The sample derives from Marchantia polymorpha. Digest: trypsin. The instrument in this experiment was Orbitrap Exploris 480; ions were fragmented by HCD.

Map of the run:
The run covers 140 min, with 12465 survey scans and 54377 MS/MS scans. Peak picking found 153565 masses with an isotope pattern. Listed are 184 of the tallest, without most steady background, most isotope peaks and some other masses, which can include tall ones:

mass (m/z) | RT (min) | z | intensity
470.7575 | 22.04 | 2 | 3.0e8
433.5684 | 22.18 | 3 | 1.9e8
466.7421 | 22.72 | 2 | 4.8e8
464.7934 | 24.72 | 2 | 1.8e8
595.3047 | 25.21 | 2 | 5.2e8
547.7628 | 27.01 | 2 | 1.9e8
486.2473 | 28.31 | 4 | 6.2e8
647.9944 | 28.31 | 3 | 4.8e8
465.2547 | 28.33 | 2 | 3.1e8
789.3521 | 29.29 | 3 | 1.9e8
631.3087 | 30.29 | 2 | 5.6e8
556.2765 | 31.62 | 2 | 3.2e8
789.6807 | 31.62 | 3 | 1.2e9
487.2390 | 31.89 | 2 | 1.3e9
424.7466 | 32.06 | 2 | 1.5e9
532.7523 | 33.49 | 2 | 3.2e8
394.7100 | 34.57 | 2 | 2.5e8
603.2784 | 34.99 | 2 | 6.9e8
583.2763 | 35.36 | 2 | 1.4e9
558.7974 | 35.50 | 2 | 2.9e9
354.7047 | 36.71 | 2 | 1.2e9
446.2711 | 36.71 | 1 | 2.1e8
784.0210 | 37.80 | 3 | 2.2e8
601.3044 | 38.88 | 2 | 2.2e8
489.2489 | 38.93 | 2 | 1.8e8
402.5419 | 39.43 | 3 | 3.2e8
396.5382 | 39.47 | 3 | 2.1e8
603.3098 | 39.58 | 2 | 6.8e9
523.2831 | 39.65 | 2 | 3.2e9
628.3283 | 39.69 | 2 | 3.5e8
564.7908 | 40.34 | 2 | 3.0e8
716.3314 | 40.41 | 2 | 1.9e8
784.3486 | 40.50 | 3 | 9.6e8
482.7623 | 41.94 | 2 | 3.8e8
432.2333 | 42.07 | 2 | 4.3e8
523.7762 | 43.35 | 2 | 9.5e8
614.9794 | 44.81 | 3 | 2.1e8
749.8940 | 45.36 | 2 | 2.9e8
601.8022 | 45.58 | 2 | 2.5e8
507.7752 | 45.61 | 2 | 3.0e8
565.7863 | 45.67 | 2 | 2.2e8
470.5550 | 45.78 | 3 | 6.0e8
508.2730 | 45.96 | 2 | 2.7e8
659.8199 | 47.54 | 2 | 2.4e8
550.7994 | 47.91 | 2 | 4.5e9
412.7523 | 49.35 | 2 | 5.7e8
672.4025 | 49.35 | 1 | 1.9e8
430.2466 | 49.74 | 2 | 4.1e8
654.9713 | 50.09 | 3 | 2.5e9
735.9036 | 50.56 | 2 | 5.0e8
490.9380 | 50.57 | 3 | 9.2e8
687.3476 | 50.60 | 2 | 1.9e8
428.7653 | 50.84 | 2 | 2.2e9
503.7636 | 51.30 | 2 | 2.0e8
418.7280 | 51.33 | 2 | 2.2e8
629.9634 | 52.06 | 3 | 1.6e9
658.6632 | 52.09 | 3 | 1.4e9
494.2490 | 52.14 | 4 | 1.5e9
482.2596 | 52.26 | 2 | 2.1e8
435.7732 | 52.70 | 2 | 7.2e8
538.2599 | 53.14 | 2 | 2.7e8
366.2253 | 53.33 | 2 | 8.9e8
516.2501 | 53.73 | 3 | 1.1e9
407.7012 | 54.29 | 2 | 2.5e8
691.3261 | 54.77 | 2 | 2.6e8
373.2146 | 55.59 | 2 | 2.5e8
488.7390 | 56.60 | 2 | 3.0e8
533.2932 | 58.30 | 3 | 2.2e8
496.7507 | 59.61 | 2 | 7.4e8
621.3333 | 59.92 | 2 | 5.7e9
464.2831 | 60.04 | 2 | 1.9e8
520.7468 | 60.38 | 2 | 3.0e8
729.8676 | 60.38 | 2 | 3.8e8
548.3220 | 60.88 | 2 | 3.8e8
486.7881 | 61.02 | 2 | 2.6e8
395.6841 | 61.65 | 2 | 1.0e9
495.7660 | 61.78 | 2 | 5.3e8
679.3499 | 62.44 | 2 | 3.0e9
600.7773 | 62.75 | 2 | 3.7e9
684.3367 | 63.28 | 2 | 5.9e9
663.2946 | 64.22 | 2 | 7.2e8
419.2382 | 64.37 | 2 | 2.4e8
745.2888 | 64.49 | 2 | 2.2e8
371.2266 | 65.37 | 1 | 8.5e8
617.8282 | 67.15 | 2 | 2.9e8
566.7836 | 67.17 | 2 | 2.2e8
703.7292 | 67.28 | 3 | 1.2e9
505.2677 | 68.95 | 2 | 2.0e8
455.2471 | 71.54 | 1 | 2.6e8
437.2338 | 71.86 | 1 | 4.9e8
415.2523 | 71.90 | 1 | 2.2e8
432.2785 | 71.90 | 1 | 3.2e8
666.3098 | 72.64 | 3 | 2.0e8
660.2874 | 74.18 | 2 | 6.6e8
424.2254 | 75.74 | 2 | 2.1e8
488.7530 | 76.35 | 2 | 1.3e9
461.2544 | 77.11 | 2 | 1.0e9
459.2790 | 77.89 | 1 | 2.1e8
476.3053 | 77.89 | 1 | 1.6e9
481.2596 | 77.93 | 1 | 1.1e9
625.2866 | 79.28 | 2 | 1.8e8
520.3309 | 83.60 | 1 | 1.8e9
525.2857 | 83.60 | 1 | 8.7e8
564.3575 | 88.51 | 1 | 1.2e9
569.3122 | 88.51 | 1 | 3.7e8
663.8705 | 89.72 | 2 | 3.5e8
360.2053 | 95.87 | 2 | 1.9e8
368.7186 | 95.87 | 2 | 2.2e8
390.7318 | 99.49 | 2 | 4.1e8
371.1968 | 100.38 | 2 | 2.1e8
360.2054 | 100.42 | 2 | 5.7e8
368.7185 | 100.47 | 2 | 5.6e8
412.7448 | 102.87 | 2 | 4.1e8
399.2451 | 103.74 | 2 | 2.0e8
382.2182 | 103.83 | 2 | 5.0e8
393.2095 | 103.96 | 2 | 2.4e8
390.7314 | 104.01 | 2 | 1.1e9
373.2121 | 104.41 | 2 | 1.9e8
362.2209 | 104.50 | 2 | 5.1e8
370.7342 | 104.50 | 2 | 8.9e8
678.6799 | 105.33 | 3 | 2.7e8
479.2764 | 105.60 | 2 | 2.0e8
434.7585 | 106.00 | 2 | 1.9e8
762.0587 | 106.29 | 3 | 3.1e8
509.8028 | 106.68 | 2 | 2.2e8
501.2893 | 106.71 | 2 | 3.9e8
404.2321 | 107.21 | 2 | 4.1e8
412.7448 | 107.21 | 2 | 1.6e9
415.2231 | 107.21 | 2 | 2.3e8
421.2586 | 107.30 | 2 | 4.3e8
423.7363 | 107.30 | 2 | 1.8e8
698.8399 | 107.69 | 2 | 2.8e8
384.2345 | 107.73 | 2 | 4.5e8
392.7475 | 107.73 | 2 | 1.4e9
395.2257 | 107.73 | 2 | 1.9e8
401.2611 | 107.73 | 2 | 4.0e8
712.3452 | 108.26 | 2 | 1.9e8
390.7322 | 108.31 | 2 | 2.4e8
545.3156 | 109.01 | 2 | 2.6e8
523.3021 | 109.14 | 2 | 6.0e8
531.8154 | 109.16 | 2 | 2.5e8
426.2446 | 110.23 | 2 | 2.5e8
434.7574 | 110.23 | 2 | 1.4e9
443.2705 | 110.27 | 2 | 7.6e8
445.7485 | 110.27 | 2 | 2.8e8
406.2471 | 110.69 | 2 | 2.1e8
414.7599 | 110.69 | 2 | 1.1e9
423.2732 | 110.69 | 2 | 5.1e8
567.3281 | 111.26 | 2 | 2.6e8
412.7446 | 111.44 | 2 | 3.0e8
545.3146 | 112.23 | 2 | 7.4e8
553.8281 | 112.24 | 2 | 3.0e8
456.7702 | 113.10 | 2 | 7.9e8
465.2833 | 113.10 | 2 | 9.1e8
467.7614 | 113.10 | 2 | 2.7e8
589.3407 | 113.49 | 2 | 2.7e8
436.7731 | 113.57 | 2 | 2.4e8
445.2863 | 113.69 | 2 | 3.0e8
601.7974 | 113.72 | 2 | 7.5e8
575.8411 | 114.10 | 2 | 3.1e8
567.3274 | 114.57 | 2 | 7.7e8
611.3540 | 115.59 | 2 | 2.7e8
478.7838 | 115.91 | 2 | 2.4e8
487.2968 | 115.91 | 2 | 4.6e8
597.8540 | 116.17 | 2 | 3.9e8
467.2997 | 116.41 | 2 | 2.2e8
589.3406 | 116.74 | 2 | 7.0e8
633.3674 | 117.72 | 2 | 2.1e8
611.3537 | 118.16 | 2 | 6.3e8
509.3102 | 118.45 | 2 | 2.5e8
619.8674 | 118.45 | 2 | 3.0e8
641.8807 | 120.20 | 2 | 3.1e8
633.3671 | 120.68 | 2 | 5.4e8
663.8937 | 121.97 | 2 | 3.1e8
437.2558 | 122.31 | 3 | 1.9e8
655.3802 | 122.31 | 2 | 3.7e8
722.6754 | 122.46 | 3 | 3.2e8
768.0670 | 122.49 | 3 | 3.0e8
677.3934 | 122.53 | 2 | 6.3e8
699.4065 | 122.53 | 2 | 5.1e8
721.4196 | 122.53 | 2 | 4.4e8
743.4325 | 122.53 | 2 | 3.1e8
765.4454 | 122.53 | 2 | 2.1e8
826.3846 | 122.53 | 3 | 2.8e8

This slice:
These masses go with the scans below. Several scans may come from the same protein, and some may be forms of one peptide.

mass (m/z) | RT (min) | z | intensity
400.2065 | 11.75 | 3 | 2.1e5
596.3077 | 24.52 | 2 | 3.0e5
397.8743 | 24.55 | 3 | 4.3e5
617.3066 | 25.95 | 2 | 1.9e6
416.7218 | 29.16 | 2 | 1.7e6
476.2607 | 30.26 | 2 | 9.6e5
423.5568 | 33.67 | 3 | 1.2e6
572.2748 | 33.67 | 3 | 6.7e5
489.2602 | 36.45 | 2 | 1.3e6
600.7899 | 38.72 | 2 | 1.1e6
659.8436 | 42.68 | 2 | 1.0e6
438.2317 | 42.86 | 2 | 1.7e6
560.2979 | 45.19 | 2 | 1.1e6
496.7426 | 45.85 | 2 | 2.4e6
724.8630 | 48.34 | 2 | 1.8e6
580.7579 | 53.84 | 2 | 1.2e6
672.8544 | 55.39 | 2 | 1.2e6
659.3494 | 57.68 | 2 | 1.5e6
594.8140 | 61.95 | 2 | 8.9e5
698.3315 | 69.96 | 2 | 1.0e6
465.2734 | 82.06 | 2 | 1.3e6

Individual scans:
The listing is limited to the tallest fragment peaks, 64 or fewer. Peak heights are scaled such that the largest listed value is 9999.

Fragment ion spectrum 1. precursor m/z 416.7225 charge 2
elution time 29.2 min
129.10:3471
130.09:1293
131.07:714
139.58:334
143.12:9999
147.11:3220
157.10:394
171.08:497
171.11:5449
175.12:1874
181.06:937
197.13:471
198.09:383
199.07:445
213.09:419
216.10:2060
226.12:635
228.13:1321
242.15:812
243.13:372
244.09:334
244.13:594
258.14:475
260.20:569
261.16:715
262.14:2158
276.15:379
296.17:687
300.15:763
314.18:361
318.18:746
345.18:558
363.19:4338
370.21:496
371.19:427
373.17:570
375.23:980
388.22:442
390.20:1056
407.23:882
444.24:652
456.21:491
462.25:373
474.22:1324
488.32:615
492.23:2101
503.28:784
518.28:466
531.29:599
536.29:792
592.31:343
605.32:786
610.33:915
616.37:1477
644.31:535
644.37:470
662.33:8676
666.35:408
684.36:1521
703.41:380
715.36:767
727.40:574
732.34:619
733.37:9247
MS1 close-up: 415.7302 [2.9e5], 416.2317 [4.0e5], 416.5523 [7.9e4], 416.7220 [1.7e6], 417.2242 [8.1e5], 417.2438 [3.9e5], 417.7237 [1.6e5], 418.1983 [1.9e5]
Top hit: VAGLETDK (prob. 0.99)
Source protein: C2 domain-containing protein (AXG93_879s1070, A0A176WS12)
Ions assigned:
- y1-H2O, 129.10
- y1-NH3, 130.09
- a2, 143.12
- y1, 147.11
- b2, 171.11
- b3, 228.13
- AGL internal, 242.15
- LE internal, 243.13
- y2-H2O, 244.13
- y2, 262.14
- GLE internal, 300.15
- y3-H2O, 345.18
- y3, 363.19
- y4-H2O, 474.22
- y4, 492.23
- y5, 605.32
- y6, 662.33
- y7-H2O, 715.36
- y7, 733.37

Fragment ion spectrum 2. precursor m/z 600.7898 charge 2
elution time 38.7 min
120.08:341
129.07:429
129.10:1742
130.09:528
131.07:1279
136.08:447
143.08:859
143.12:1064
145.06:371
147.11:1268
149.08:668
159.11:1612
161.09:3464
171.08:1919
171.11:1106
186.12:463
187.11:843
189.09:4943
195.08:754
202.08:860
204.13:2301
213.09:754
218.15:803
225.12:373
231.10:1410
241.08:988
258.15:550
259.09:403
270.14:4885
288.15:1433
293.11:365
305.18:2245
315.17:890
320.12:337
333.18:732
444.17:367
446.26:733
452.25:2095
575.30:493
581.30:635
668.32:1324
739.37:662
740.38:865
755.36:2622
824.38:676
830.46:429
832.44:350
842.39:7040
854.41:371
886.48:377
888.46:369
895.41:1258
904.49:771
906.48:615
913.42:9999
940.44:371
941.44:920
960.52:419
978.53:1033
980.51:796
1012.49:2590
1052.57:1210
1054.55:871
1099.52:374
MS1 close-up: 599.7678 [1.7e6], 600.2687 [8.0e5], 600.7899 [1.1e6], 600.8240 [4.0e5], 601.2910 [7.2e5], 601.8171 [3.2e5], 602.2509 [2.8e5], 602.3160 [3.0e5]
Top hit: TSVASSSEFSAK (prob. 0.99)
Source protein: C2 domain-containing protein (AXG93_879s1070, A0A176WS12)
Ions assigned:
- F immonium, 120.08
- y1-H2O, 129.10
- y1-NH3, 130.09
- VA-CO internal, 143.12
- y1, 147.11
- SV-CO internal, 159.11
- a2, 161.09
- b2-H2O, 171.08
- VA internal, 171.11
- SV internal, 187.11
- b2, 189.09
- y2, 218.15
- SVA internal, 258.15
- b3-H2O, 270.14
- b3, 288.15
- y3, 305.18
- y4, 452.25
- y5, 581.30
- y6, 668.32
- y7, 755.36
- y8-H2O, 824.38
- y8, 842.39
- y9-H2O, 895.41
- y9, 913.42
- y10, 1012.49
- y11, 1099.52

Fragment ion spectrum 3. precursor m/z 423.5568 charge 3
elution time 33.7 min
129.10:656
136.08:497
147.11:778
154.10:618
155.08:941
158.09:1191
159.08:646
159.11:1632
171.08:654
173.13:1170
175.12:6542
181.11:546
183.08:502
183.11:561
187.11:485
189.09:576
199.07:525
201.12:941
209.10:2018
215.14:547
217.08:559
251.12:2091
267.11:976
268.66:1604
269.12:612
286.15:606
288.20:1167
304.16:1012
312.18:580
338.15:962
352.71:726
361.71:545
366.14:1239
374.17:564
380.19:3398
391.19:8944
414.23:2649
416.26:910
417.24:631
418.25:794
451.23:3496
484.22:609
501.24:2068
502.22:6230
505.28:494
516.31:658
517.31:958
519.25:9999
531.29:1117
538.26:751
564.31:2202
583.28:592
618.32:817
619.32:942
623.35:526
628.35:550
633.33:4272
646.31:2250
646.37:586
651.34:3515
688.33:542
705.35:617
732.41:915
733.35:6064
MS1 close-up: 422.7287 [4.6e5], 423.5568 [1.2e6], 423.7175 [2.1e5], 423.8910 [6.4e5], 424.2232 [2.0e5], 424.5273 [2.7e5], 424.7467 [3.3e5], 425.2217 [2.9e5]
Top hit: LEHALSVQSER (prob. 0.99)
Source protein: C2 domain-containing protein (AXG93_879s1070, A0A176WS12)
Ions assigned:
- y1-NH3, 158.09
- SV-CO internal, 159.11
- LS-CO internal, 173.13
- y1, 175.12
- HA-CO internal, 181.11
- LS-H2O internal, 183.11
- SV internal, 187.11
- SE-CO internal, 189.09
- SE-H2O internal, 199.07
- LS internal, 201.12
- HA internal, 209.10
- a2, 215.14
- SE internal, 217.08
- y4-H2O++, 251.12
- EH internal, 267.11
- y2-H2O, 286.15
- y2, 304.16
- EHA internal, 338.15
- y3-NH3, 374.17
- b3, 380.19
- y3, 391.19
- b4, 451.23
- y4-H2O, 501.24
- y4-NH3, 502.22
- y4, 519.25
- b5, 564.31
- y5, 618.32
- a6, 623.35
- b6-H2O, 633.33
- b6, 651.34
- y6-NH3, 688.33
- y6, 705.35
- b7-H2O, 732.41

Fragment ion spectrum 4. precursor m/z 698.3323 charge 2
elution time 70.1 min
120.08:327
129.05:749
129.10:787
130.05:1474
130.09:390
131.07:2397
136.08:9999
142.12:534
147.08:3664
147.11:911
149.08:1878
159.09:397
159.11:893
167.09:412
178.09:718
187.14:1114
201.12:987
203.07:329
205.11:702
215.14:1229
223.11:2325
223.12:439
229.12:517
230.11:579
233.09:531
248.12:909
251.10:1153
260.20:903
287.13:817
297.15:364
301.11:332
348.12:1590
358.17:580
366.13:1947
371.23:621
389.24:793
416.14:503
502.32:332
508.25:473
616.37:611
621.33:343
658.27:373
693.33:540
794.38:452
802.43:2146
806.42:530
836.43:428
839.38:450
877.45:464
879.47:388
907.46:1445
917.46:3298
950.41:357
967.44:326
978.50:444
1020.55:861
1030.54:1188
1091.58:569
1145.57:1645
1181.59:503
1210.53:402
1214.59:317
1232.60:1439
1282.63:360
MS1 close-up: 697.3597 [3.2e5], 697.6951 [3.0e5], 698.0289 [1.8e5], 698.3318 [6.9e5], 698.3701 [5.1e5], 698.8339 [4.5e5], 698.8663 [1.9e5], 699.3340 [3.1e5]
Top hit: YSDLDGENIELK (prob. 0.99)
Source protein: C2 domain-containing protein (AXG93_879s1070, A0A176WS12)
Ions assigned:
- y1-H2O, 129.10
- y1-NH3, 130.09
- Y immonium, 136.08
- y1, 147.11
- DL-CO internal, 201.12
- SD internal, 203.07
- a2, 223.11
- DL internal, 229.12
- b2-H2O, 233.09
- b2, 251.10
- y2, 260.20
- GEN internal, 301.11
- b3-H2O, 348.12
- b3, 366.13
- y3-H2O, 371.23
- y3, 389.24
- DGEN internal, 416.14
- y4, 502.32
- y5, 616.37
- y7, 802.43
- y8, 917.46
- y9, 1030.54
- y10, 1145.57
- y11-H2O, 1214.59
- y11, 1232.60

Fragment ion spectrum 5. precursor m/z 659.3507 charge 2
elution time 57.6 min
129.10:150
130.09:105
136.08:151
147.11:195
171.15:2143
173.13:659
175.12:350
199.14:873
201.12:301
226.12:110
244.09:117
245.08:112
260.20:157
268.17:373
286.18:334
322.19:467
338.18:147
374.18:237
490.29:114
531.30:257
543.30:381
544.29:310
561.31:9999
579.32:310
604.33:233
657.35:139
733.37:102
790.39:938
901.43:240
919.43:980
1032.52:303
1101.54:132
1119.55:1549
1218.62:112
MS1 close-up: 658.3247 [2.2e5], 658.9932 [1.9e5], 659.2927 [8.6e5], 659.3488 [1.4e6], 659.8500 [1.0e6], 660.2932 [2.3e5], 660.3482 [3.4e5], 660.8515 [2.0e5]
Top hit: VVSLEGENTELK (prob. 0.90)
Source protein: C2 domain-containing protein (AXG93_879s1070, A0A176WS12)
Ions assigned:
- y1-H2O, 129.10
- y1-NH3, 130.09
- y1, 147.11
- a2, 171.15
- b2, 199.14
- y2, 260.20
- b3-H2O, 268.17
- b3, 286.18
- y4, 490.29
- y5, 604.33
- y6, 733.37
- y7, 790.39
- y8-H2O, 901.43
- y8, 919.43
- y9, 1032.52
- y10-H2O, 1101.54
- y10, 1119.55
- y11, 1218.62

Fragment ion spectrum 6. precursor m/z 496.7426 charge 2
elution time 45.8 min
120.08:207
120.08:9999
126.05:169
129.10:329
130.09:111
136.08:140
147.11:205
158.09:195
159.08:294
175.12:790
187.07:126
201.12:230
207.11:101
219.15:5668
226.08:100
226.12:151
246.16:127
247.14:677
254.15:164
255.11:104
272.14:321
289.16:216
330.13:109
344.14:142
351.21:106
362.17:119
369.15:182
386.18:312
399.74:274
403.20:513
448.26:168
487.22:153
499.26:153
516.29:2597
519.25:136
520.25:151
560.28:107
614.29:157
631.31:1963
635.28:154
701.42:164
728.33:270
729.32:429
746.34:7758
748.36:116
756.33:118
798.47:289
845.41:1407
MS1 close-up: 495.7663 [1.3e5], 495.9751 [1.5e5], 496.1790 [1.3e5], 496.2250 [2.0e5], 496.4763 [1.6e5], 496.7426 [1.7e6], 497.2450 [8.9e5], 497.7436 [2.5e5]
Top hit: FVDDLNNR (prob. 0.99)
Source protein: EF-hand domain-containing protein (AXG93_4620s1440, A0A176VWZ9)
Ions assigned:
- F immonium, 120.08
- y1-NH3, 158.09
- y1, 175.12
- a2, 219.15
- b2, 247.14
- y2-NH3, 272.14
- y2, 289.16
- VDD internal, 330.13
- DDL internal, 344.14
- b3, 362.17
- y3-NH3, 386.18
- y3, 403.20
- y4-NH3, 499.26
- y4, 516.29
- y5-NH3, 614.29
- y5, 631.31
- y6-H2O, 728.33
- y6-NH3, 729.32
- y6, 746.34
- y7, 845.41

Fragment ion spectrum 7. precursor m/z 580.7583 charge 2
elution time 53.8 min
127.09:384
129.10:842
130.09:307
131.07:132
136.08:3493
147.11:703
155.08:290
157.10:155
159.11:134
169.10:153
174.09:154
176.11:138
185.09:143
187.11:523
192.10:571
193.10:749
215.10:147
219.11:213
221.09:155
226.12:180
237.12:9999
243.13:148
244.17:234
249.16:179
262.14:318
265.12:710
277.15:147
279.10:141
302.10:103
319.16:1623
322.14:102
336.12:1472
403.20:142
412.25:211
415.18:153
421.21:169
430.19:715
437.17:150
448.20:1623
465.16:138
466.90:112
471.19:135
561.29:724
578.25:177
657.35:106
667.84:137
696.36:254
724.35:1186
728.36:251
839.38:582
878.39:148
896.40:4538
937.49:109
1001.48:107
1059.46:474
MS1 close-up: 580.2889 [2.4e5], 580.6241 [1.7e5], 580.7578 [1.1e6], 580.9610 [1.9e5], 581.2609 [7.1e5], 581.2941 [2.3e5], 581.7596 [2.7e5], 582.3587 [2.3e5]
Top hit: TYGDYIEGDK (prob. 0.99)
Source protein: EF-hand domain-containing protein (AXG93_4620s1440, A0A176VWZ9)
Ions assigned:
- y1-H2O, 129.10
- y1-NH3, 130.09
- Y immonium, 136.08
- y1, 147.11
- YG-CO internal, 193.10
- YG internal, 221.09
- a2, 237.12
- IE internal, 243.13
- YI-CO internal, 249.16
- y2, 262.14
- b2, 265.12
- YI internal, 277.15
- DY internal, 279.10
- EGD internal, 302.10
- y3, 319.16
- b3, 322.14
- YGD internal, 336.12
- IEGD internal, 415.18
- y4-H2O, 430.19
- b4, 437.17
- y4, 448.20
- y5, 561.29
- y6, 724.35
- y7, 839.38
- y8-H2O, 878.39
- y8, 896.40
- y9, 1059.46

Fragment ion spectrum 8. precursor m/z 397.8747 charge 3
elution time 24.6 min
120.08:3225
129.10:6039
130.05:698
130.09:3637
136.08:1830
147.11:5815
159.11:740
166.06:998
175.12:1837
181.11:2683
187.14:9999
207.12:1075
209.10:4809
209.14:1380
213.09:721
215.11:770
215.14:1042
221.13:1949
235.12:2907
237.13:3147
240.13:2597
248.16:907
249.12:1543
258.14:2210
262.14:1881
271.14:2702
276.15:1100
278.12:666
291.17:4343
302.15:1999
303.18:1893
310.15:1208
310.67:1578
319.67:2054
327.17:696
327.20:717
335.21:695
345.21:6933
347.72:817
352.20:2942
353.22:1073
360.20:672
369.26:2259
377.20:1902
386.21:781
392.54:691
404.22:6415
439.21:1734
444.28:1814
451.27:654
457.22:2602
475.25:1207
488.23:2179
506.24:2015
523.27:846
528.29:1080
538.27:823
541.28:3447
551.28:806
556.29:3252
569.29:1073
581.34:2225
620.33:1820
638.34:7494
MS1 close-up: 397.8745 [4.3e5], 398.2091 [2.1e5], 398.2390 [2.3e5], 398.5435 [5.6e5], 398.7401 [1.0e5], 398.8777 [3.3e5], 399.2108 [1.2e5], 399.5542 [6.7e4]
Top hit: EKIESVETEK (prob. 0.99)
Source protein: C2 domain-containing protein (AXG93_879s1070, A0A176WS12)
Ions assigned:
- y1-H2O, 129.10
- y1-NH3, 130.09
- y1, 147.11
- b2-H2O, 240.13
- b2, 258.14
- y2, 276.15
- b3-H2O, 353.22
- y3, 377.20
- y4-H2O, 488.23
- y4, 506.24
- y9-NH3++, 523.27
- b5-H2O, 569.29

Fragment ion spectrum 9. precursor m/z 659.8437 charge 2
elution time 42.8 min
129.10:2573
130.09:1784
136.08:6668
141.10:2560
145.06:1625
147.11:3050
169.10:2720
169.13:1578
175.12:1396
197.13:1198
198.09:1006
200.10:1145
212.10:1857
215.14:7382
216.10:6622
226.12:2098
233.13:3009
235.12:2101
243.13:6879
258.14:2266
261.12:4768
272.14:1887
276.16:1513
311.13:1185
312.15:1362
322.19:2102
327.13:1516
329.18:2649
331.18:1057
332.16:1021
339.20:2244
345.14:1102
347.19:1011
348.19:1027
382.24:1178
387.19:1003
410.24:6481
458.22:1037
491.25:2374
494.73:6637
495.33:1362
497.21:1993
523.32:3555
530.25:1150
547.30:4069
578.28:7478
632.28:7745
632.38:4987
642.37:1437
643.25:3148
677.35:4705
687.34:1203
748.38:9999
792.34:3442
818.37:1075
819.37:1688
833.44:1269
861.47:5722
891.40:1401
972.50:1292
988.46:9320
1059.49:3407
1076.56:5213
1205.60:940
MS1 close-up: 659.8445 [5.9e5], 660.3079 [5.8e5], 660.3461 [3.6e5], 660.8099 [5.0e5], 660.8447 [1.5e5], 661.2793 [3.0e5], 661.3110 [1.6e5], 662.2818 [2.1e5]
Top hit: LESQLAVSSQEK (prob. 0.99)
Source protein: C2 domain-containing protein (AXG93_879s1070, A0A176WS12)
Ions assigned:
- y1-H2O, 129.10
- y1-NH3, 130.09
- y1, 147.11
- a2, 215.14
- b2, 243.13
- y2-H2O, 258.14
- y2, 276.16
- b3-H2O, 312.15
- ESQ-H2O internal, 327.13
- SQL internal, 329.18
- ESQ internal, 345.14
- y3-NH3, 387.19
- b4, 458.22
- y4, 491.25
- y5, 578.28
- y6, 677.35
- y7, 748.38
- y8, 861.47
- y9-NH3, 972.50
- y10, 1076.56
- y11, 1205.60

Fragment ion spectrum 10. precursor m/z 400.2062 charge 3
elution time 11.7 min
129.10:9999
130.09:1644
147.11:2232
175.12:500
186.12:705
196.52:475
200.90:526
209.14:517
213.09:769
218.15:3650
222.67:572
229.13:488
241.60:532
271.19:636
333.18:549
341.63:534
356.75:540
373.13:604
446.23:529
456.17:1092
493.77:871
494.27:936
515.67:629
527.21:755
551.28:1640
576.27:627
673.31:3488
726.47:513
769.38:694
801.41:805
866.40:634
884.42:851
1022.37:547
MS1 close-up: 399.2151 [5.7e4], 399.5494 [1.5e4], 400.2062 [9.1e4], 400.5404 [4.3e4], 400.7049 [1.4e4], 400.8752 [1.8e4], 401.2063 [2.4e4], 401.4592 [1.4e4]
Top hit: no reliable match

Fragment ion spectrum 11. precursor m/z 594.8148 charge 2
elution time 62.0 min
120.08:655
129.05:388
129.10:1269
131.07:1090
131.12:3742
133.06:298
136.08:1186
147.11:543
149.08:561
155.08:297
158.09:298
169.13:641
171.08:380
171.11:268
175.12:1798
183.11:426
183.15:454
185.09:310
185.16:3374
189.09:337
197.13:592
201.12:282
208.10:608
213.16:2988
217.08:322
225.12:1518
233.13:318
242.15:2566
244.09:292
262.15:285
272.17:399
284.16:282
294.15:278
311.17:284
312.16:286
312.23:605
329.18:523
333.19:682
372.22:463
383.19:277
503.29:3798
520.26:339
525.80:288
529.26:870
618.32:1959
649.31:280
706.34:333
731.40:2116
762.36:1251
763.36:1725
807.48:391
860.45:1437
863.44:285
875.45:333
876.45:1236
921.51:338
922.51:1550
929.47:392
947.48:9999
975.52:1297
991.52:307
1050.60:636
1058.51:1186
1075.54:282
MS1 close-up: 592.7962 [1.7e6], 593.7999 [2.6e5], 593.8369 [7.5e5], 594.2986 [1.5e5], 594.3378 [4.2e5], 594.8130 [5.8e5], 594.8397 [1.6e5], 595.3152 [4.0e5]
Top hit: LQSELDGLASR (prob. 0.99)
Source protein: C2 domain-containing protein (AXG93_879s1070, A0A176WS12)
Ions assigned:
- y1-NH3, 158.09
- GL internal, 171.11
- y1, 175.12
- SE-CO internal, 189.09
- SE internal, 217.08
- b2-NH3, 225.12
- b2, 242.15
- y2, 262.15
- b3-H2O, 311.17
- b3-NH3, 312.16
- b3, 329.18
- y3, 333.19
- y5, 503.29
- y10-H2O++, 529.26
- y6, 618.32
- y7, 731.40
- y8, 860.45
- y9-H2O, 929.47
- y9, 947.48
- y10-NH3, 1058.51
- y10, 1075.54

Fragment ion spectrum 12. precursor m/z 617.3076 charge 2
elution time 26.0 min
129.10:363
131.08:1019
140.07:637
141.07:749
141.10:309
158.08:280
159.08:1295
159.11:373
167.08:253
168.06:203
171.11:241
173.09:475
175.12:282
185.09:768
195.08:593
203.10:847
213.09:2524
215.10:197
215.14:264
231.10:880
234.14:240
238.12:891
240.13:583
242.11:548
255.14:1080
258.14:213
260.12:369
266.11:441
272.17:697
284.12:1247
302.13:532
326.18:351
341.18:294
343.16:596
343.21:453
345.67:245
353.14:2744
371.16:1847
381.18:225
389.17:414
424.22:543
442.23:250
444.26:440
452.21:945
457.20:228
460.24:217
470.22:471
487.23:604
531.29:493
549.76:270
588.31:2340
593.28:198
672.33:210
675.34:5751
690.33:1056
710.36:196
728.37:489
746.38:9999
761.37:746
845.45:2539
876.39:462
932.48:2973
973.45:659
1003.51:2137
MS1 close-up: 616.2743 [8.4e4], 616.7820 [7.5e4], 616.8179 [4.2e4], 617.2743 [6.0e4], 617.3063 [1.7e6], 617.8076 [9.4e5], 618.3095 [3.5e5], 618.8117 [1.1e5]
Top hit: ETASVASGSTAPR (prob. 0.99)
Source protein: EF-hand domain-containing protein (AXG93_4620s1440, A0A176VWZ9)
Ions assigned:
- AS-CO internal, 131.08
- AS-H2O internal, 141.07
- AS internal, 159.08
- VA internal, 171.11
- TA internal, 173.09
- y1, 175.12
- a2, 203.10
- b2-H2O, 213.09
- b2, 231.10
- ASV-H2O internal, 240.13
- TAS-H2O internal, 242.11
- y2-NH3, 255.14
- ASV internal, 258.14
- TAS internal, 260.12
- y2, 272.17
- b3-H2O, 284.12
- b3, 302.13
- y3-NH3, 326.18
- y3, 343.21
- b4-H2O, 371.16
- b4, 389.17
- y4, 444.26
- b5-H2O, 470.22
- y5, 531.29
- y6, 588.31
- y7, 675.34
- y8-H2O, 728.37
- y8, 746.38
- y9, 845.45
- y10, 932.48
- y11, 1003.51

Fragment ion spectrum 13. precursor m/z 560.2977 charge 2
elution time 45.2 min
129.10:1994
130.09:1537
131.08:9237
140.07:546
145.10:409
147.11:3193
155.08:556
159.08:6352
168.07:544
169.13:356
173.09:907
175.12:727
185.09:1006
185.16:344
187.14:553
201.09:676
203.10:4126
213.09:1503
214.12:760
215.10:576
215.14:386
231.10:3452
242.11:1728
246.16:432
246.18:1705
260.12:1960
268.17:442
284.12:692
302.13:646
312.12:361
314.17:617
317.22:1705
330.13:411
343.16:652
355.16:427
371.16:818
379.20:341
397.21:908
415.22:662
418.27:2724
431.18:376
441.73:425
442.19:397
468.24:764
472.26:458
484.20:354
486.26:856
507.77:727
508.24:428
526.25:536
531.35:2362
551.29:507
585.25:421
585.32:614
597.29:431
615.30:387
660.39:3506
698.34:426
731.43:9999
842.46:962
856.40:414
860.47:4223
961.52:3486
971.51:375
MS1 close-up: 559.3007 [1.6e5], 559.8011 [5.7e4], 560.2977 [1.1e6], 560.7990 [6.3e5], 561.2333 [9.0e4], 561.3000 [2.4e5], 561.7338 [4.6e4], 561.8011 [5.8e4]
Top hit: SATEAELTAVK (prob. 0.99)
Source protein: C2 domain-containing protein (AXG93_879s1070, A0A176WS12)
Ions assigned:
- y1-H2O, 129.10
- y1-NH3, 130.09
- a2, 131.08
- AT-CO internal, 145.10
- y1, 147.11
- AT-H2O internal, 155.08
- b2, 159.08
- AT internal, 173.09
- LT-CO internal, 187.14
- EA internal, 201.09
- TE-CO internal, 203.10
- TE-H2O internal, 213.09
- LT internal, 215.14
- TE internal, 231.10
- b3-H2O, 242.11
- y2, 246.18
- b3, 260.12
- ATE-H2O internal, 284.12
- ATE internal, 302.13
- EAE-H2O internal, 312.12
- AEL internal, 314.17
- y3, 317.22
- EAE internal, 330.13
- b4-H2O, 371.16
- AELT internal, 415.22
- y4, 418.27
- TEAE internal, 431.18
- b5-H2O, 442.19
- y9-H2O++, 472.26
- y10-H2O++, 507.77
- y5, 531.35
- precursor-H2O++, 551.29
- y6, 660.39
- y7, 731.43
- y8-H2O, 842.46
- b9-H2O, 856.40
- y8, 860.47
- y9, 961.52

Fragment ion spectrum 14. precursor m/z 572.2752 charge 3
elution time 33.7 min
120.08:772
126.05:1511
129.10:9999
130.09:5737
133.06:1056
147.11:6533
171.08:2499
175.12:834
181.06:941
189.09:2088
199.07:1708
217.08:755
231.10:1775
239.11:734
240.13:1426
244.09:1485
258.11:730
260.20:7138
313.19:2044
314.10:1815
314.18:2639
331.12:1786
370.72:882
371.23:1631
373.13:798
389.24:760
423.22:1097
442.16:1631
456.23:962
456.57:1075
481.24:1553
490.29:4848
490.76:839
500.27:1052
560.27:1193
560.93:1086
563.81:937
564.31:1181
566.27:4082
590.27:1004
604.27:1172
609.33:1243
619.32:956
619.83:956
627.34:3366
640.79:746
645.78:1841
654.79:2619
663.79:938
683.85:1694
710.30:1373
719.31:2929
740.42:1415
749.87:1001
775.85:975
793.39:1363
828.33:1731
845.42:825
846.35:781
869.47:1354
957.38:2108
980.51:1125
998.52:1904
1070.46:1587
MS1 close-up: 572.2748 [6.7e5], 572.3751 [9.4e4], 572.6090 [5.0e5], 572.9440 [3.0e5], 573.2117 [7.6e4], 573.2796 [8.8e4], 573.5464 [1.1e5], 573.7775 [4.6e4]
Top hit: ESDQEKEELHTELK (prob. 0.99)
Source protein: C2 domain-containing protein (AXG93_879s1070, A0A176WS12)
Ions assigned:
- y1-H2O, 129.10
- y1-NH3, 130.09
- y1, 147.11
- a2, 189.09
- b2-H2O, 199.07
- b2, 217.08
- TE internal, 231.10
- HT internal, 239.11
- DQ internal, 244.09
- QE internal, 258.11
- y2, 260.20
- b3-H2O, 314.10
- y5++, 314.18
- SDQ internal, 331.12
- y6++, 370.72
- y3-H2O, 371.23
- DQE internal, 373.13
- y3, 389.24
- b4-H2O, 442.16
- ELHT internal, 481.24
- y4, 490.29
- y8-H2O++, 490.76
- y9++, 563.81
- y9++ isotope, 564.31
- precursor-H2O+++, 566.27
- b10-H2O++, 604.27
- y5-H2O, 609.33
- y10-H2O++, 619.32
- y10-H2O++ isotope, 619.83
- y5, 627.34
- b11-H2O++, 654.79
- b11++, 663.79
- y11-NH3++, 683.85
- b12-H2O++, 719.31
- y6, 740.42
- y12++, 749.87
- b13-H2O++, 775.85
- y13++, 793.39
- b7-H2O, 828.33
- b7, 846.35
- y7, 869.47
- b8-H2O, 957.38
- y8-H2O, 980.51
- y8, 998.52
- b9-H2O, 1070.46

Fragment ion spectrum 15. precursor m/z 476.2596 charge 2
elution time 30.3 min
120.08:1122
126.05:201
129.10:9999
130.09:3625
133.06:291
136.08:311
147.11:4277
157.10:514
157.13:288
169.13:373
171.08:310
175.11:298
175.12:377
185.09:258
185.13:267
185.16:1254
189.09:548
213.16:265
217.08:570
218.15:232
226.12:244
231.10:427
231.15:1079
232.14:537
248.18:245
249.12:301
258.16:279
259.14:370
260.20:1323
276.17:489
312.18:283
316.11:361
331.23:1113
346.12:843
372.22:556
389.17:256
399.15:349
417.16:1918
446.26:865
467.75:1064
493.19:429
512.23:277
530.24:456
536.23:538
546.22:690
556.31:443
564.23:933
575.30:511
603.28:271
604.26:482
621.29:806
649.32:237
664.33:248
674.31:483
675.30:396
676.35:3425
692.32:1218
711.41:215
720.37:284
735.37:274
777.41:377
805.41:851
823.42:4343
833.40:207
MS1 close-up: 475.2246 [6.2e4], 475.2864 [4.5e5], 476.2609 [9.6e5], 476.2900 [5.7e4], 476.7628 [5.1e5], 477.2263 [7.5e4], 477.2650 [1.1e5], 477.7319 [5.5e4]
Top hit: KFTEDAIK (prob. 0.99)
Source protein: Uncharacterized protein (Mp_3g15030, A0AAF6B0Y6)
Ions assigned:
- F immonium, 120.08
- y1-H2O, 129.10
- y1-NH3, 130.09
- y1, 147.11
- AI-CO internal, 157.13
- AI internal, 185.13
- TE internal, 231.10
- a2, 248.18
- FT internal, 249.12
- b2-H2O, 258.16
- b2-NH3, 259.14
- y2, 260.20
- b2, 276.17
- EDA internal, 316.11
- y3, 331.23
- TED internal, 346.12
- TEDA internal, 417.16
- y4, 446.26
- precursor-NH3++, 467.75
- FTED internal, 493.19
- y5, 575.30
- b5-H2O, 603.28
- b5-NH3, 604.26
- b5, 621.29
- a6, 664.33
- b6-H2O, 674.31
- b6-NH3, 675.30
- y6, 676.35
- b6, 692.32
- a7, 777.41
- b7, 805.41
- y7, 823.42

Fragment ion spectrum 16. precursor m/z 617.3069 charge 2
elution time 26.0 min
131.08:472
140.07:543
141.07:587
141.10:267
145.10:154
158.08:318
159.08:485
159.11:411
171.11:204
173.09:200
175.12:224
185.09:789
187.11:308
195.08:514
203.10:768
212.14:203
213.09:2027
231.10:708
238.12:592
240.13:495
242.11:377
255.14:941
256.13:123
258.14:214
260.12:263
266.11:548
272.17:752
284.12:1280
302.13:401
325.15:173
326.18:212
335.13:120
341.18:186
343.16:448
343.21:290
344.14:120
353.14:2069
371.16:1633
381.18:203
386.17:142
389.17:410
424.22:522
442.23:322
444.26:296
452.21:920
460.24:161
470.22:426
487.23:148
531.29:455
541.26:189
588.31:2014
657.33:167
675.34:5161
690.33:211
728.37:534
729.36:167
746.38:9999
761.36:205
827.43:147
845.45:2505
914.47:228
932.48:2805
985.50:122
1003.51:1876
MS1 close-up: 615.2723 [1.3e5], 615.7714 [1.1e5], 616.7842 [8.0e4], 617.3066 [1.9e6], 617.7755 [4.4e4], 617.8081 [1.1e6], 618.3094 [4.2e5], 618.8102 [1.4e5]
The same precursor as scan 12 and at about the same time. The peaks in common include that scan's y4, y5, y6, y7, y8, y9, y10 and y11.
Top hit: ETASVASGSTAPR (prob. 0.99)
Source protein: EF-hand domain-containing protein (AXG93_4620s1440, A0A176VWZ9)
Ions assigned:
- AS-CO internal, 131.08
- AS-H2O internal, 141.07
- TA-CO internal, 145.10
- AS internal, 159.08
- SV-CO internal, 159.11
- VA internal, 171.11
- TA internal, 173.09
- y1, 175.12
- SV internal, 187.11
- a2, 203.10
- b2-H2O, 213.09
- b2, 231.10
- ASV-H2O internal, 240.13
- TAS-H2O internal, 242.11
- y2-NH3, 255.14
- ASV internal, 258.14
- TAS internal, 260.12
- y2, 272.17
- b3-H2O, 284.12
- b3, 302.13
- y3-NH3, 326.18
- y3, 343.21
- b4-H2O, 371.16
- b4, 389.17
- y4, 444.26
- b5-H2O, 470.22
- y5, 531.29
- b6-H2O, 541.26
- y6, 588.31
- y7-H2O, 657.33
- y7, 675.34
- y8-H2O, 728.37
- y8, 746.38
- y9-H2O, 827.43
- y9, 845.45
- y10-H2O, 914.47
- y10, 932.48
- y11-H2O, 985.50
- y11, 1003.51

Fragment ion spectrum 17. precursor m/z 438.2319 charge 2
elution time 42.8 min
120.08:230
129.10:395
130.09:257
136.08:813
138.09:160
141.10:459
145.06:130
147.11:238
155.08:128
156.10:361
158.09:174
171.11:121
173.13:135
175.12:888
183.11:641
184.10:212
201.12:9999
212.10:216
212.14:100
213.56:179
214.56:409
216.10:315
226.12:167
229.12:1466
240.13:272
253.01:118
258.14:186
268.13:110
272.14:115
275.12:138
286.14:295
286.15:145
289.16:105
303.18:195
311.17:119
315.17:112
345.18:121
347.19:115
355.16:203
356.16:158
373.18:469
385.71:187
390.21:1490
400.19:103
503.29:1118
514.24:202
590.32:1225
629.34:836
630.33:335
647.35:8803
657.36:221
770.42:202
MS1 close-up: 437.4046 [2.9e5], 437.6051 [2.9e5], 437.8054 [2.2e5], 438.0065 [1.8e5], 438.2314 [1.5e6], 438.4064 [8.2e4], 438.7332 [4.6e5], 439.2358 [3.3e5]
Top hit: DLGSISQR (prob. 0.99)
Source protein: EF-hand domain-containing protein (AXG93_4620s1440, A0A176VWZ9)
Ions assigned:
- GS internal, 145.06
- y1-NH3, 158.09
- LG internal, 171.11
- y1, 175.12
- a2, 201.12
- SQ internal, 216.10
- b2, 229.12
- a3, 258.14
- b3-H2O, 268.13
- b3, 286.14
- y2-NH3, 286.15
- y2, 303.18
- y6-H2O++, 315.17
- GSIS internal, 345.18
- b4-H2O, 355.16
- y3-NH3, 373.18
- y3, 390.21
- y4, 503.29
- y5, 590.32
- y6-H2O, 629.34
- y6, 647.35

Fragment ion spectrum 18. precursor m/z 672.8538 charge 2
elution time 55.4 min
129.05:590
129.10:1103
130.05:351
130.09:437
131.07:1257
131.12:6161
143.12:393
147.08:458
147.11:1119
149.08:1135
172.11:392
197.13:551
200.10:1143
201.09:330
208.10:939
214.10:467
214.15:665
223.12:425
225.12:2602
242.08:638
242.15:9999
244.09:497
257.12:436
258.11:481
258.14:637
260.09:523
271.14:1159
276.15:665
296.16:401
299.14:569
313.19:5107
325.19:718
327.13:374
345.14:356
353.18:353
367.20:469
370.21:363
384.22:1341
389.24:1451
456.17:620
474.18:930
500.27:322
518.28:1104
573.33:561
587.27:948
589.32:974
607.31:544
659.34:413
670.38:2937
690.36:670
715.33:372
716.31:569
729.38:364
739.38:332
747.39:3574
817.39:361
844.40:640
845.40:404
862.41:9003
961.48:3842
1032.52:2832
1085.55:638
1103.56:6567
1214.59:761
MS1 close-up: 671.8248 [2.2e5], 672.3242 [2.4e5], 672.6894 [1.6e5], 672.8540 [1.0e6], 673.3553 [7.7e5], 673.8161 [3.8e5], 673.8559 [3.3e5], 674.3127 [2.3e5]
Top hit: LQAAVN(deam)GTAELEK (prob. 0.99)
Source protein: C2 domain-containing protein (AXG93_879s1070, A0A176WS12)
Ions assigned:
- y1-H2O, 129.10
- y1-NH3, 130.09
- y1, 147.11
- QA-CO internal, 172.11
- QA internal, 200.10
- AE internal, 201.09
- a2, 214.15
- b2-NH3, 225.12
- b2, 242.15
- y2-H2O, 258.14
- QAA internal, 271.14
- y2, 276.15
- b3-NH3, 296.16
- b3, 313.19
- N(deam)GTA internal, 345.14
- b4-NH3, 367.20
- QAAV internal, 370.21
- b4, 384.22
- y3, 389.24
- y4-H2O, 500.27
- y4, 518.28
- y5, 589.32
- y12-H2O++, 607.31
- y6, 690.36
- y7-H2O, 729.38
- y7, 747.39
- y8-H2O, 844.40
- y8, 862.41
- y9, 961.48
- y10, 1032.52
- y11-H2O, 1085.55
- y11, 1103.56
- y12-NH3, 1214.59

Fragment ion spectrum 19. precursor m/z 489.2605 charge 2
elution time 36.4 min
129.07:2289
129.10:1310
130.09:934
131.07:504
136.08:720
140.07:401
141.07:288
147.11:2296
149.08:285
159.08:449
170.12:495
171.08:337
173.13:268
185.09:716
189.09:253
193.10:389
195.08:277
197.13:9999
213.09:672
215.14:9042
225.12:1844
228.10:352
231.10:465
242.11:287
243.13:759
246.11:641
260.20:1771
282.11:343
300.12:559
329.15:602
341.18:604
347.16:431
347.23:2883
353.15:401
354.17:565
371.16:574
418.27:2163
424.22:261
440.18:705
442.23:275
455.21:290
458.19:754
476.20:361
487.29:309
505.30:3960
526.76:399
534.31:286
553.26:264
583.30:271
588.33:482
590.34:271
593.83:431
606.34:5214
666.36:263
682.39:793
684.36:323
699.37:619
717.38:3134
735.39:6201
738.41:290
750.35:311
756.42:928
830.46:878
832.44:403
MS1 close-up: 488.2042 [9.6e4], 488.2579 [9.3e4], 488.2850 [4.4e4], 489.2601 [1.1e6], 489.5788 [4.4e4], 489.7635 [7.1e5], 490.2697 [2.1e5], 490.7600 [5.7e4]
Top hit: EIETSASLK (prob. 0.99)
Source protein: C2 domain-containing protein (AXG93_879s1070, A0A176WS12)
Ions assigned:
- y1-H2O, 129.10
- y1-NH3, 130.09
- SA-H2O internal, 141.07
- y1, 147.11
- SA internal, 159.08
- TS-H2O internal, 171.08
- TS internal, 189.09
- ET-H2O internal, 213.09
- a2, 215.14
- b2-H2O, 225.12
- SAS-H2O internal, 228.10
- ET internal, 231.10
- b2, 243.13
- SAS internal, 246.11
- y2, 260.20
- TSAS internal, 347.16
- y3, 347.23
- b3-H2O, 354.17
- y4, 418.27
- b4-H2O, 455.21
- y5-H2O, 487.29
- y5, 505.30
- y6-H2O, 588.33
- y6, 606.34
- y7-H2O, 717.38
- y7, 735.39
- y8-H2O, 830.46

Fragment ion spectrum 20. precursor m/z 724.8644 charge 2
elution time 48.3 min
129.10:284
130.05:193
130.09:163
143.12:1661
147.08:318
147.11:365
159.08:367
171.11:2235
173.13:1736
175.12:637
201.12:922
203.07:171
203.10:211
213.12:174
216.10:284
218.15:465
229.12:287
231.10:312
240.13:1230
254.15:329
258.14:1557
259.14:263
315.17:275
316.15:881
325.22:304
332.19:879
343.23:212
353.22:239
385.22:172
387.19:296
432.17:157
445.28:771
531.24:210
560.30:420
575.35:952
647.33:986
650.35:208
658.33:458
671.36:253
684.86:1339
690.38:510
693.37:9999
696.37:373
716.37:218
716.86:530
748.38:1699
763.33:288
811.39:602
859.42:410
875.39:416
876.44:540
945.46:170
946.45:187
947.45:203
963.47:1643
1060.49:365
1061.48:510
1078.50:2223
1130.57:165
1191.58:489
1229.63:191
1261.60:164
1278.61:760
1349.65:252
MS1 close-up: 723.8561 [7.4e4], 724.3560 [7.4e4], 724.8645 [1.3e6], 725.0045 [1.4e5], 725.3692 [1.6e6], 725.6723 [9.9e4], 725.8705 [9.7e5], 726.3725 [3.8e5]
Top hit: VASLDSQTSDLNAK (prob. 0.99)
Source protein: C2 domain-containing protein (AXG93_879s1070, A0A176WS12)
Ions assigned:
- y1-H2O, 129.10
- y1-NH3, 130.09
- a2, 143.12
- y1, 147.11
- AS internal, 159.08
- b2, 171.11
- y2-NH3, 201.12
- DS internal, 203.07
- SQ internal, 216.10
- y2, 218.15
- LD internal, 229.12
- b3-H2O, 240.13
- b3, 258.14
- y3-NH3, 315.17
- SLD internal, 316.15
- y3, 332.19
- b4-H2O, 353.22
- ASLD internal, 387.19
- DSQT internal, 432.17
- y4, 445.28
- y10-NH3++, 531.24
- y5, 560.30
- y6, 647.33
- y7, 748.38
- y8-NH3, 859.42
- y8, 876.44
- y9-H2O, 945.46
- y9-NH3, 946.45
- y9-NH3 isotope, 947.45
- y9, 963.47
- y10-H2O, 1060.49
- y10-NH3, 1061.48
- y10, 1078.50
- y11, 1191.58
- y12-NH3, 1261.60
- y12, 1278.61
- y13, 1349.65

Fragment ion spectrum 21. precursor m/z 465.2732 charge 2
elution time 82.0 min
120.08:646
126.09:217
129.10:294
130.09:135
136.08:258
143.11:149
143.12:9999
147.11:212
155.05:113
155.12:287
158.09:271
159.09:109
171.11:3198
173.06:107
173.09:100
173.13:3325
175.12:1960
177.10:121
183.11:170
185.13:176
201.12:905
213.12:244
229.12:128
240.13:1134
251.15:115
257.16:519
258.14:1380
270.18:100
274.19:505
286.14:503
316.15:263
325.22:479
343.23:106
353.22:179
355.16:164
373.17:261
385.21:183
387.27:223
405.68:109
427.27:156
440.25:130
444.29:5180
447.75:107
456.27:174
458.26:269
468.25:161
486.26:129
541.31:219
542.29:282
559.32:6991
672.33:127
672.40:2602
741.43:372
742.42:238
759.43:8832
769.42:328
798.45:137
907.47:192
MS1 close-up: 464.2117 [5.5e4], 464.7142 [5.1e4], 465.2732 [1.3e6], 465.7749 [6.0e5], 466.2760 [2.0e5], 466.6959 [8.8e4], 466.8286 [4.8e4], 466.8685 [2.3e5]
Top hit: GLSLDGLVR (prob. 0.99)
Source protein: EF-hand domain-containing protein (AXG93_4620s1440, A0A176VWZ9)
Ions assigned:
- a2, 143.12
- y1-NH3, 158.09
- b2, 171.11
- DG internal, 173.06
- LS-CO internal, 173.13
- y1, 175.12
- LS-H2O internal, 183.11
- LS internal, 201.12
- LD internal, 229.12
- b3-H2O, 240.13
- y2-NH3, 257.16
- b3, 258.14
- GLV internal, 270.18
- y2, 274.19
- LDG internal, 286.14
- SLD internal, 316.15
- b4-H2O, 353.22
- SLDG internal, 373.17
- DGLV internal, 385.21
- y3, 387.27
- y4-NH3, 427.27
- y4, 444.29
- precursor-H2O++, 456.27
- a5, 458.26
- b5-H2O, 468.25
- b5, 486.26
- y5-H2O, 541.31
- y5-NH3, 542.29
- y5, 559.32
- y6, 672.40
- y7-H2O, 741.43
- y7, 759.43

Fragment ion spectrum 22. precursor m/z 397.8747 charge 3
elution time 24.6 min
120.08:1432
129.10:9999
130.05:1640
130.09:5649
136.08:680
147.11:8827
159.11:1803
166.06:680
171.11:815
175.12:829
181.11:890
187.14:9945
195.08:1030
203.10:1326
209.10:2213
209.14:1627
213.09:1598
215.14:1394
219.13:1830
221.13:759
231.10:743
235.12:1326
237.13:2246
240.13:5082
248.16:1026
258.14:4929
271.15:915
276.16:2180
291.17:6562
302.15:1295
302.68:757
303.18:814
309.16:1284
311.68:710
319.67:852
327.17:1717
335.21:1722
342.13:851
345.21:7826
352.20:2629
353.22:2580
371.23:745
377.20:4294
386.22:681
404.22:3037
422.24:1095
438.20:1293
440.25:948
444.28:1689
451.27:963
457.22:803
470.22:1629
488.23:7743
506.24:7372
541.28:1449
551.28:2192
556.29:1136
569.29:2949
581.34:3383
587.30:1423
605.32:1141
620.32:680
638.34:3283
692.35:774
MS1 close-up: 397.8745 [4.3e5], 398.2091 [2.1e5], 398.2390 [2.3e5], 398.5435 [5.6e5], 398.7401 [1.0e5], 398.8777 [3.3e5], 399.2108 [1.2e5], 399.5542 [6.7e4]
The same precursor as scan 8 and at about the same time. Shared peaks include scan 8's b2, y1, y2, y3 and y4.
Top hit: EKIESVETEK (prob. 0.99)
Source protein: C2 domain-containing protein (AXG93_879s1070, A0A176WS12)
Ions assigned:
- y1-H2O, 129.10
- y1-NH3, 130.09
- y1, 147.11
- b2-H2O, 240.13
- b2, 258.14
- y2, 276.16
- b3-H2O, 353.22
- b3, 371.23
- y3, 377.20
- y4-H2O, 488.23
- y4, 506.24
- b5-H2O, 569.29
- b5, 587.30
- y5, 605.32
- y6, 692.35

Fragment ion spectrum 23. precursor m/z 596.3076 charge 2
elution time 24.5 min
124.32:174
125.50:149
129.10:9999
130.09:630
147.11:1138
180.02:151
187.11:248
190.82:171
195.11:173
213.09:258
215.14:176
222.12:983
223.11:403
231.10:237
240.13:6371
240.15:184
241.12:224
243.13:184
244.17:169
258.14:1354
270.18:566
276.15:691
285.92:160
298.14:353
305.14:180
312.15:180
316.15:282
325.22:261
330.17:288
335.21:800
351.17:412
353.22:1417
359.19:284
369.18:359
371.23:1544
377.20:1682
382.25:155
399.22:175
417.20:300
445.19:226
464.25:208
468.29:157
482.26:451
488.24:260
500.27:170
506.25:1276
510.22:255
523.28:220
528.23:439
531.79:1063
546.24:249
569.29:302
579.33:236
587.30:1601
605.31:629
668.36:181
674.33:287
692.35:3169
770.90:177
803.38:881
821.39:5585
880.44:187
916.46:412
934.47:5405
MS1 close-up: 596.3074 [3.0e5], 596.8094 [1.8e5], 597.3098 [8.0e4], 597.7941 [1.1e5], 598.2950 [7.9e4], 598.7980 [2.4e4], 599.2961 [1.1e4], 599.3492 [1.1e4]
Same neutral mass as scan 8, at another charge and at about the same time. The peaks in common include that scan's b2, y1, y2, y3 and y4.
Top hit: EKIESVETEK (prob. 0.99)
Source protein: C2 domain-containing protein (AXG93_879s1070, A0A176WS12)
Ions assigned:
- y1-H2O, 129.10
- y1-NH3, 130.09
- y1, 147.11
- SV internal, 187.11
- ET-H2O internal, 213.09
- IE-CO internal, 215.14
- ET internal, 231.10
- b2-H2O, 240.13
- b2-NH3, 241.12
- IE internal, 243.13
- b2, 258.14
- y2, 276.15
- ESV-H2O internal, 298.14
- IES-H2O internal, 312.15
- ESV internal, 316.15
- IES internal, 330.17
- b3-H2O, 353.22
- y3-H2O, 359.19
- b3, 371.23
- y3, 377.20
- SVET internal, 417.20
- ESVE internal, 445.19
- b4-H2O, 482.26
- y4-H2O, 488.24
- b4, 500.27
- y4, 506.25
- y9++, 531.79
- b5-H2O, 569.29
- b5, 587.30
- y5, 605.31
- b6-H2O, 668.36
- y6-H2O, 674.33
- y6, 692.35
- y7-H2O, 803.38
- y7, 821.39
- b8, 916.46
- y8, 934.47

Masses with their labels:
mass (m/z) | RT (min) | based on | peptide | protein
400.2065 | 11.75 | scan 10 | unknown | -
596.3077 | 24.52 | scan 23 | EKIESVETEK | C2 domain-containing protein (A0A176WS12)
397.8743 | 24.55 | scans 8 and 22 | EKIESVETEK | C2 domain-containing protein (A0A176WS12)
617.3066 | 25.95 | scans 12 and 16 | ETASVASGSTAPR | EF-hand domain-containing protein (A0A176VWZ9)
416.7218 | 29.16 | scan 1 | VAGLETDK | C2 domain-containing protein (A0A176WS12)
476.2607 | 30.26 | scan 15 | KFTEDAIK | Uncharacterized protein (A0AAF6B0Y6)
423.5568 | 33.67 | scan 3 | LEHALSVQSER | C2 domain-containing protein (A0A176WS12)
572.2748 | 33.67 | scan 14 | ESDQEKEELHTELK | C2 domain-containing protein (A0A176WS12)
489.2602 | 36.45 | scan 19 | EIETSASLK | C2 domain-containing protein (A0A176WS12)
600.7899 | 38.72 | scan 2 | TSVASSSEFSAK | C2 domain-containing protein (A0A176WS12)
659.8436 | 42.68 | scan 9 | LESQLAVSSQEK | C2 domain-containing protein (A0A176WS12)
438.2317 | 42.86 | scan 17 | DLGSISQR | EF-hand domain-containing protein (A0A176VWZ9)
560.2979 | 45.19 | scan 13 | SATEAELTAVK | C2 domain-containing protein (A0A176WS12)
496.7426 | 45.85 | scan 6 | FVDDLNNR | EF-hand domain-containing protein (A0A176VWZ9)
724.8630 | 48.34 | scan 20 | VASLDSQTSDLNAK | C2 domain-containing protein (A0A176WS12)
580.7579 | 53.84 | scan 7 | TYGDYIEGDK | EF-hand domain-containing protein (A0A176VWZ9)
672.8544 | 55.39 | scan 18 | LQAAVN(deam)GTAELEK | C2 domain-containing protein (A0A176WS12)
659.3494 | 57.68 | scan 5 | VVSLEGENTELK | C2 domain-containing protein (A0A176WS12)
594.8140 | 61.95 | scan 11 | LQSELDGLASR | C2 domain-containing protein (A0A176WS12)
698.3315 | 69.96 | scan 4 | YSDLDGENIELK | C2 domain-containing protein (A0A176WS12)
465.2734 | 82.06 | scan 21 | GLSLDGLVR | EF-hand domain-containing protein (A0A176VWZ9)

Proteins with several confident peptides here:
- Scans 1, 2, 3, 4, 5, 8, 9, 11, 13, 14, 18, 19, 20, 22 and 23: 13 peptides of C2 domain-containing protein (AXG93_879s1070, A0A176WS12). These scans cover residues 334-345, 352-364, 373-386, 534-541, 621-653, 676-689, 695-706, 977-988, 1038-1048, 1116-1124 and 1345-1355 of its 1505 residues.
- Scans 6, 7, 12, 16, 17 and 21: 5 peptides of EF-hand domain-containing protein (AXG93_4620s1440, A0A176VWZ9). These scans cover residues 70-88, 122-142 and 219-226 of its 857 residues.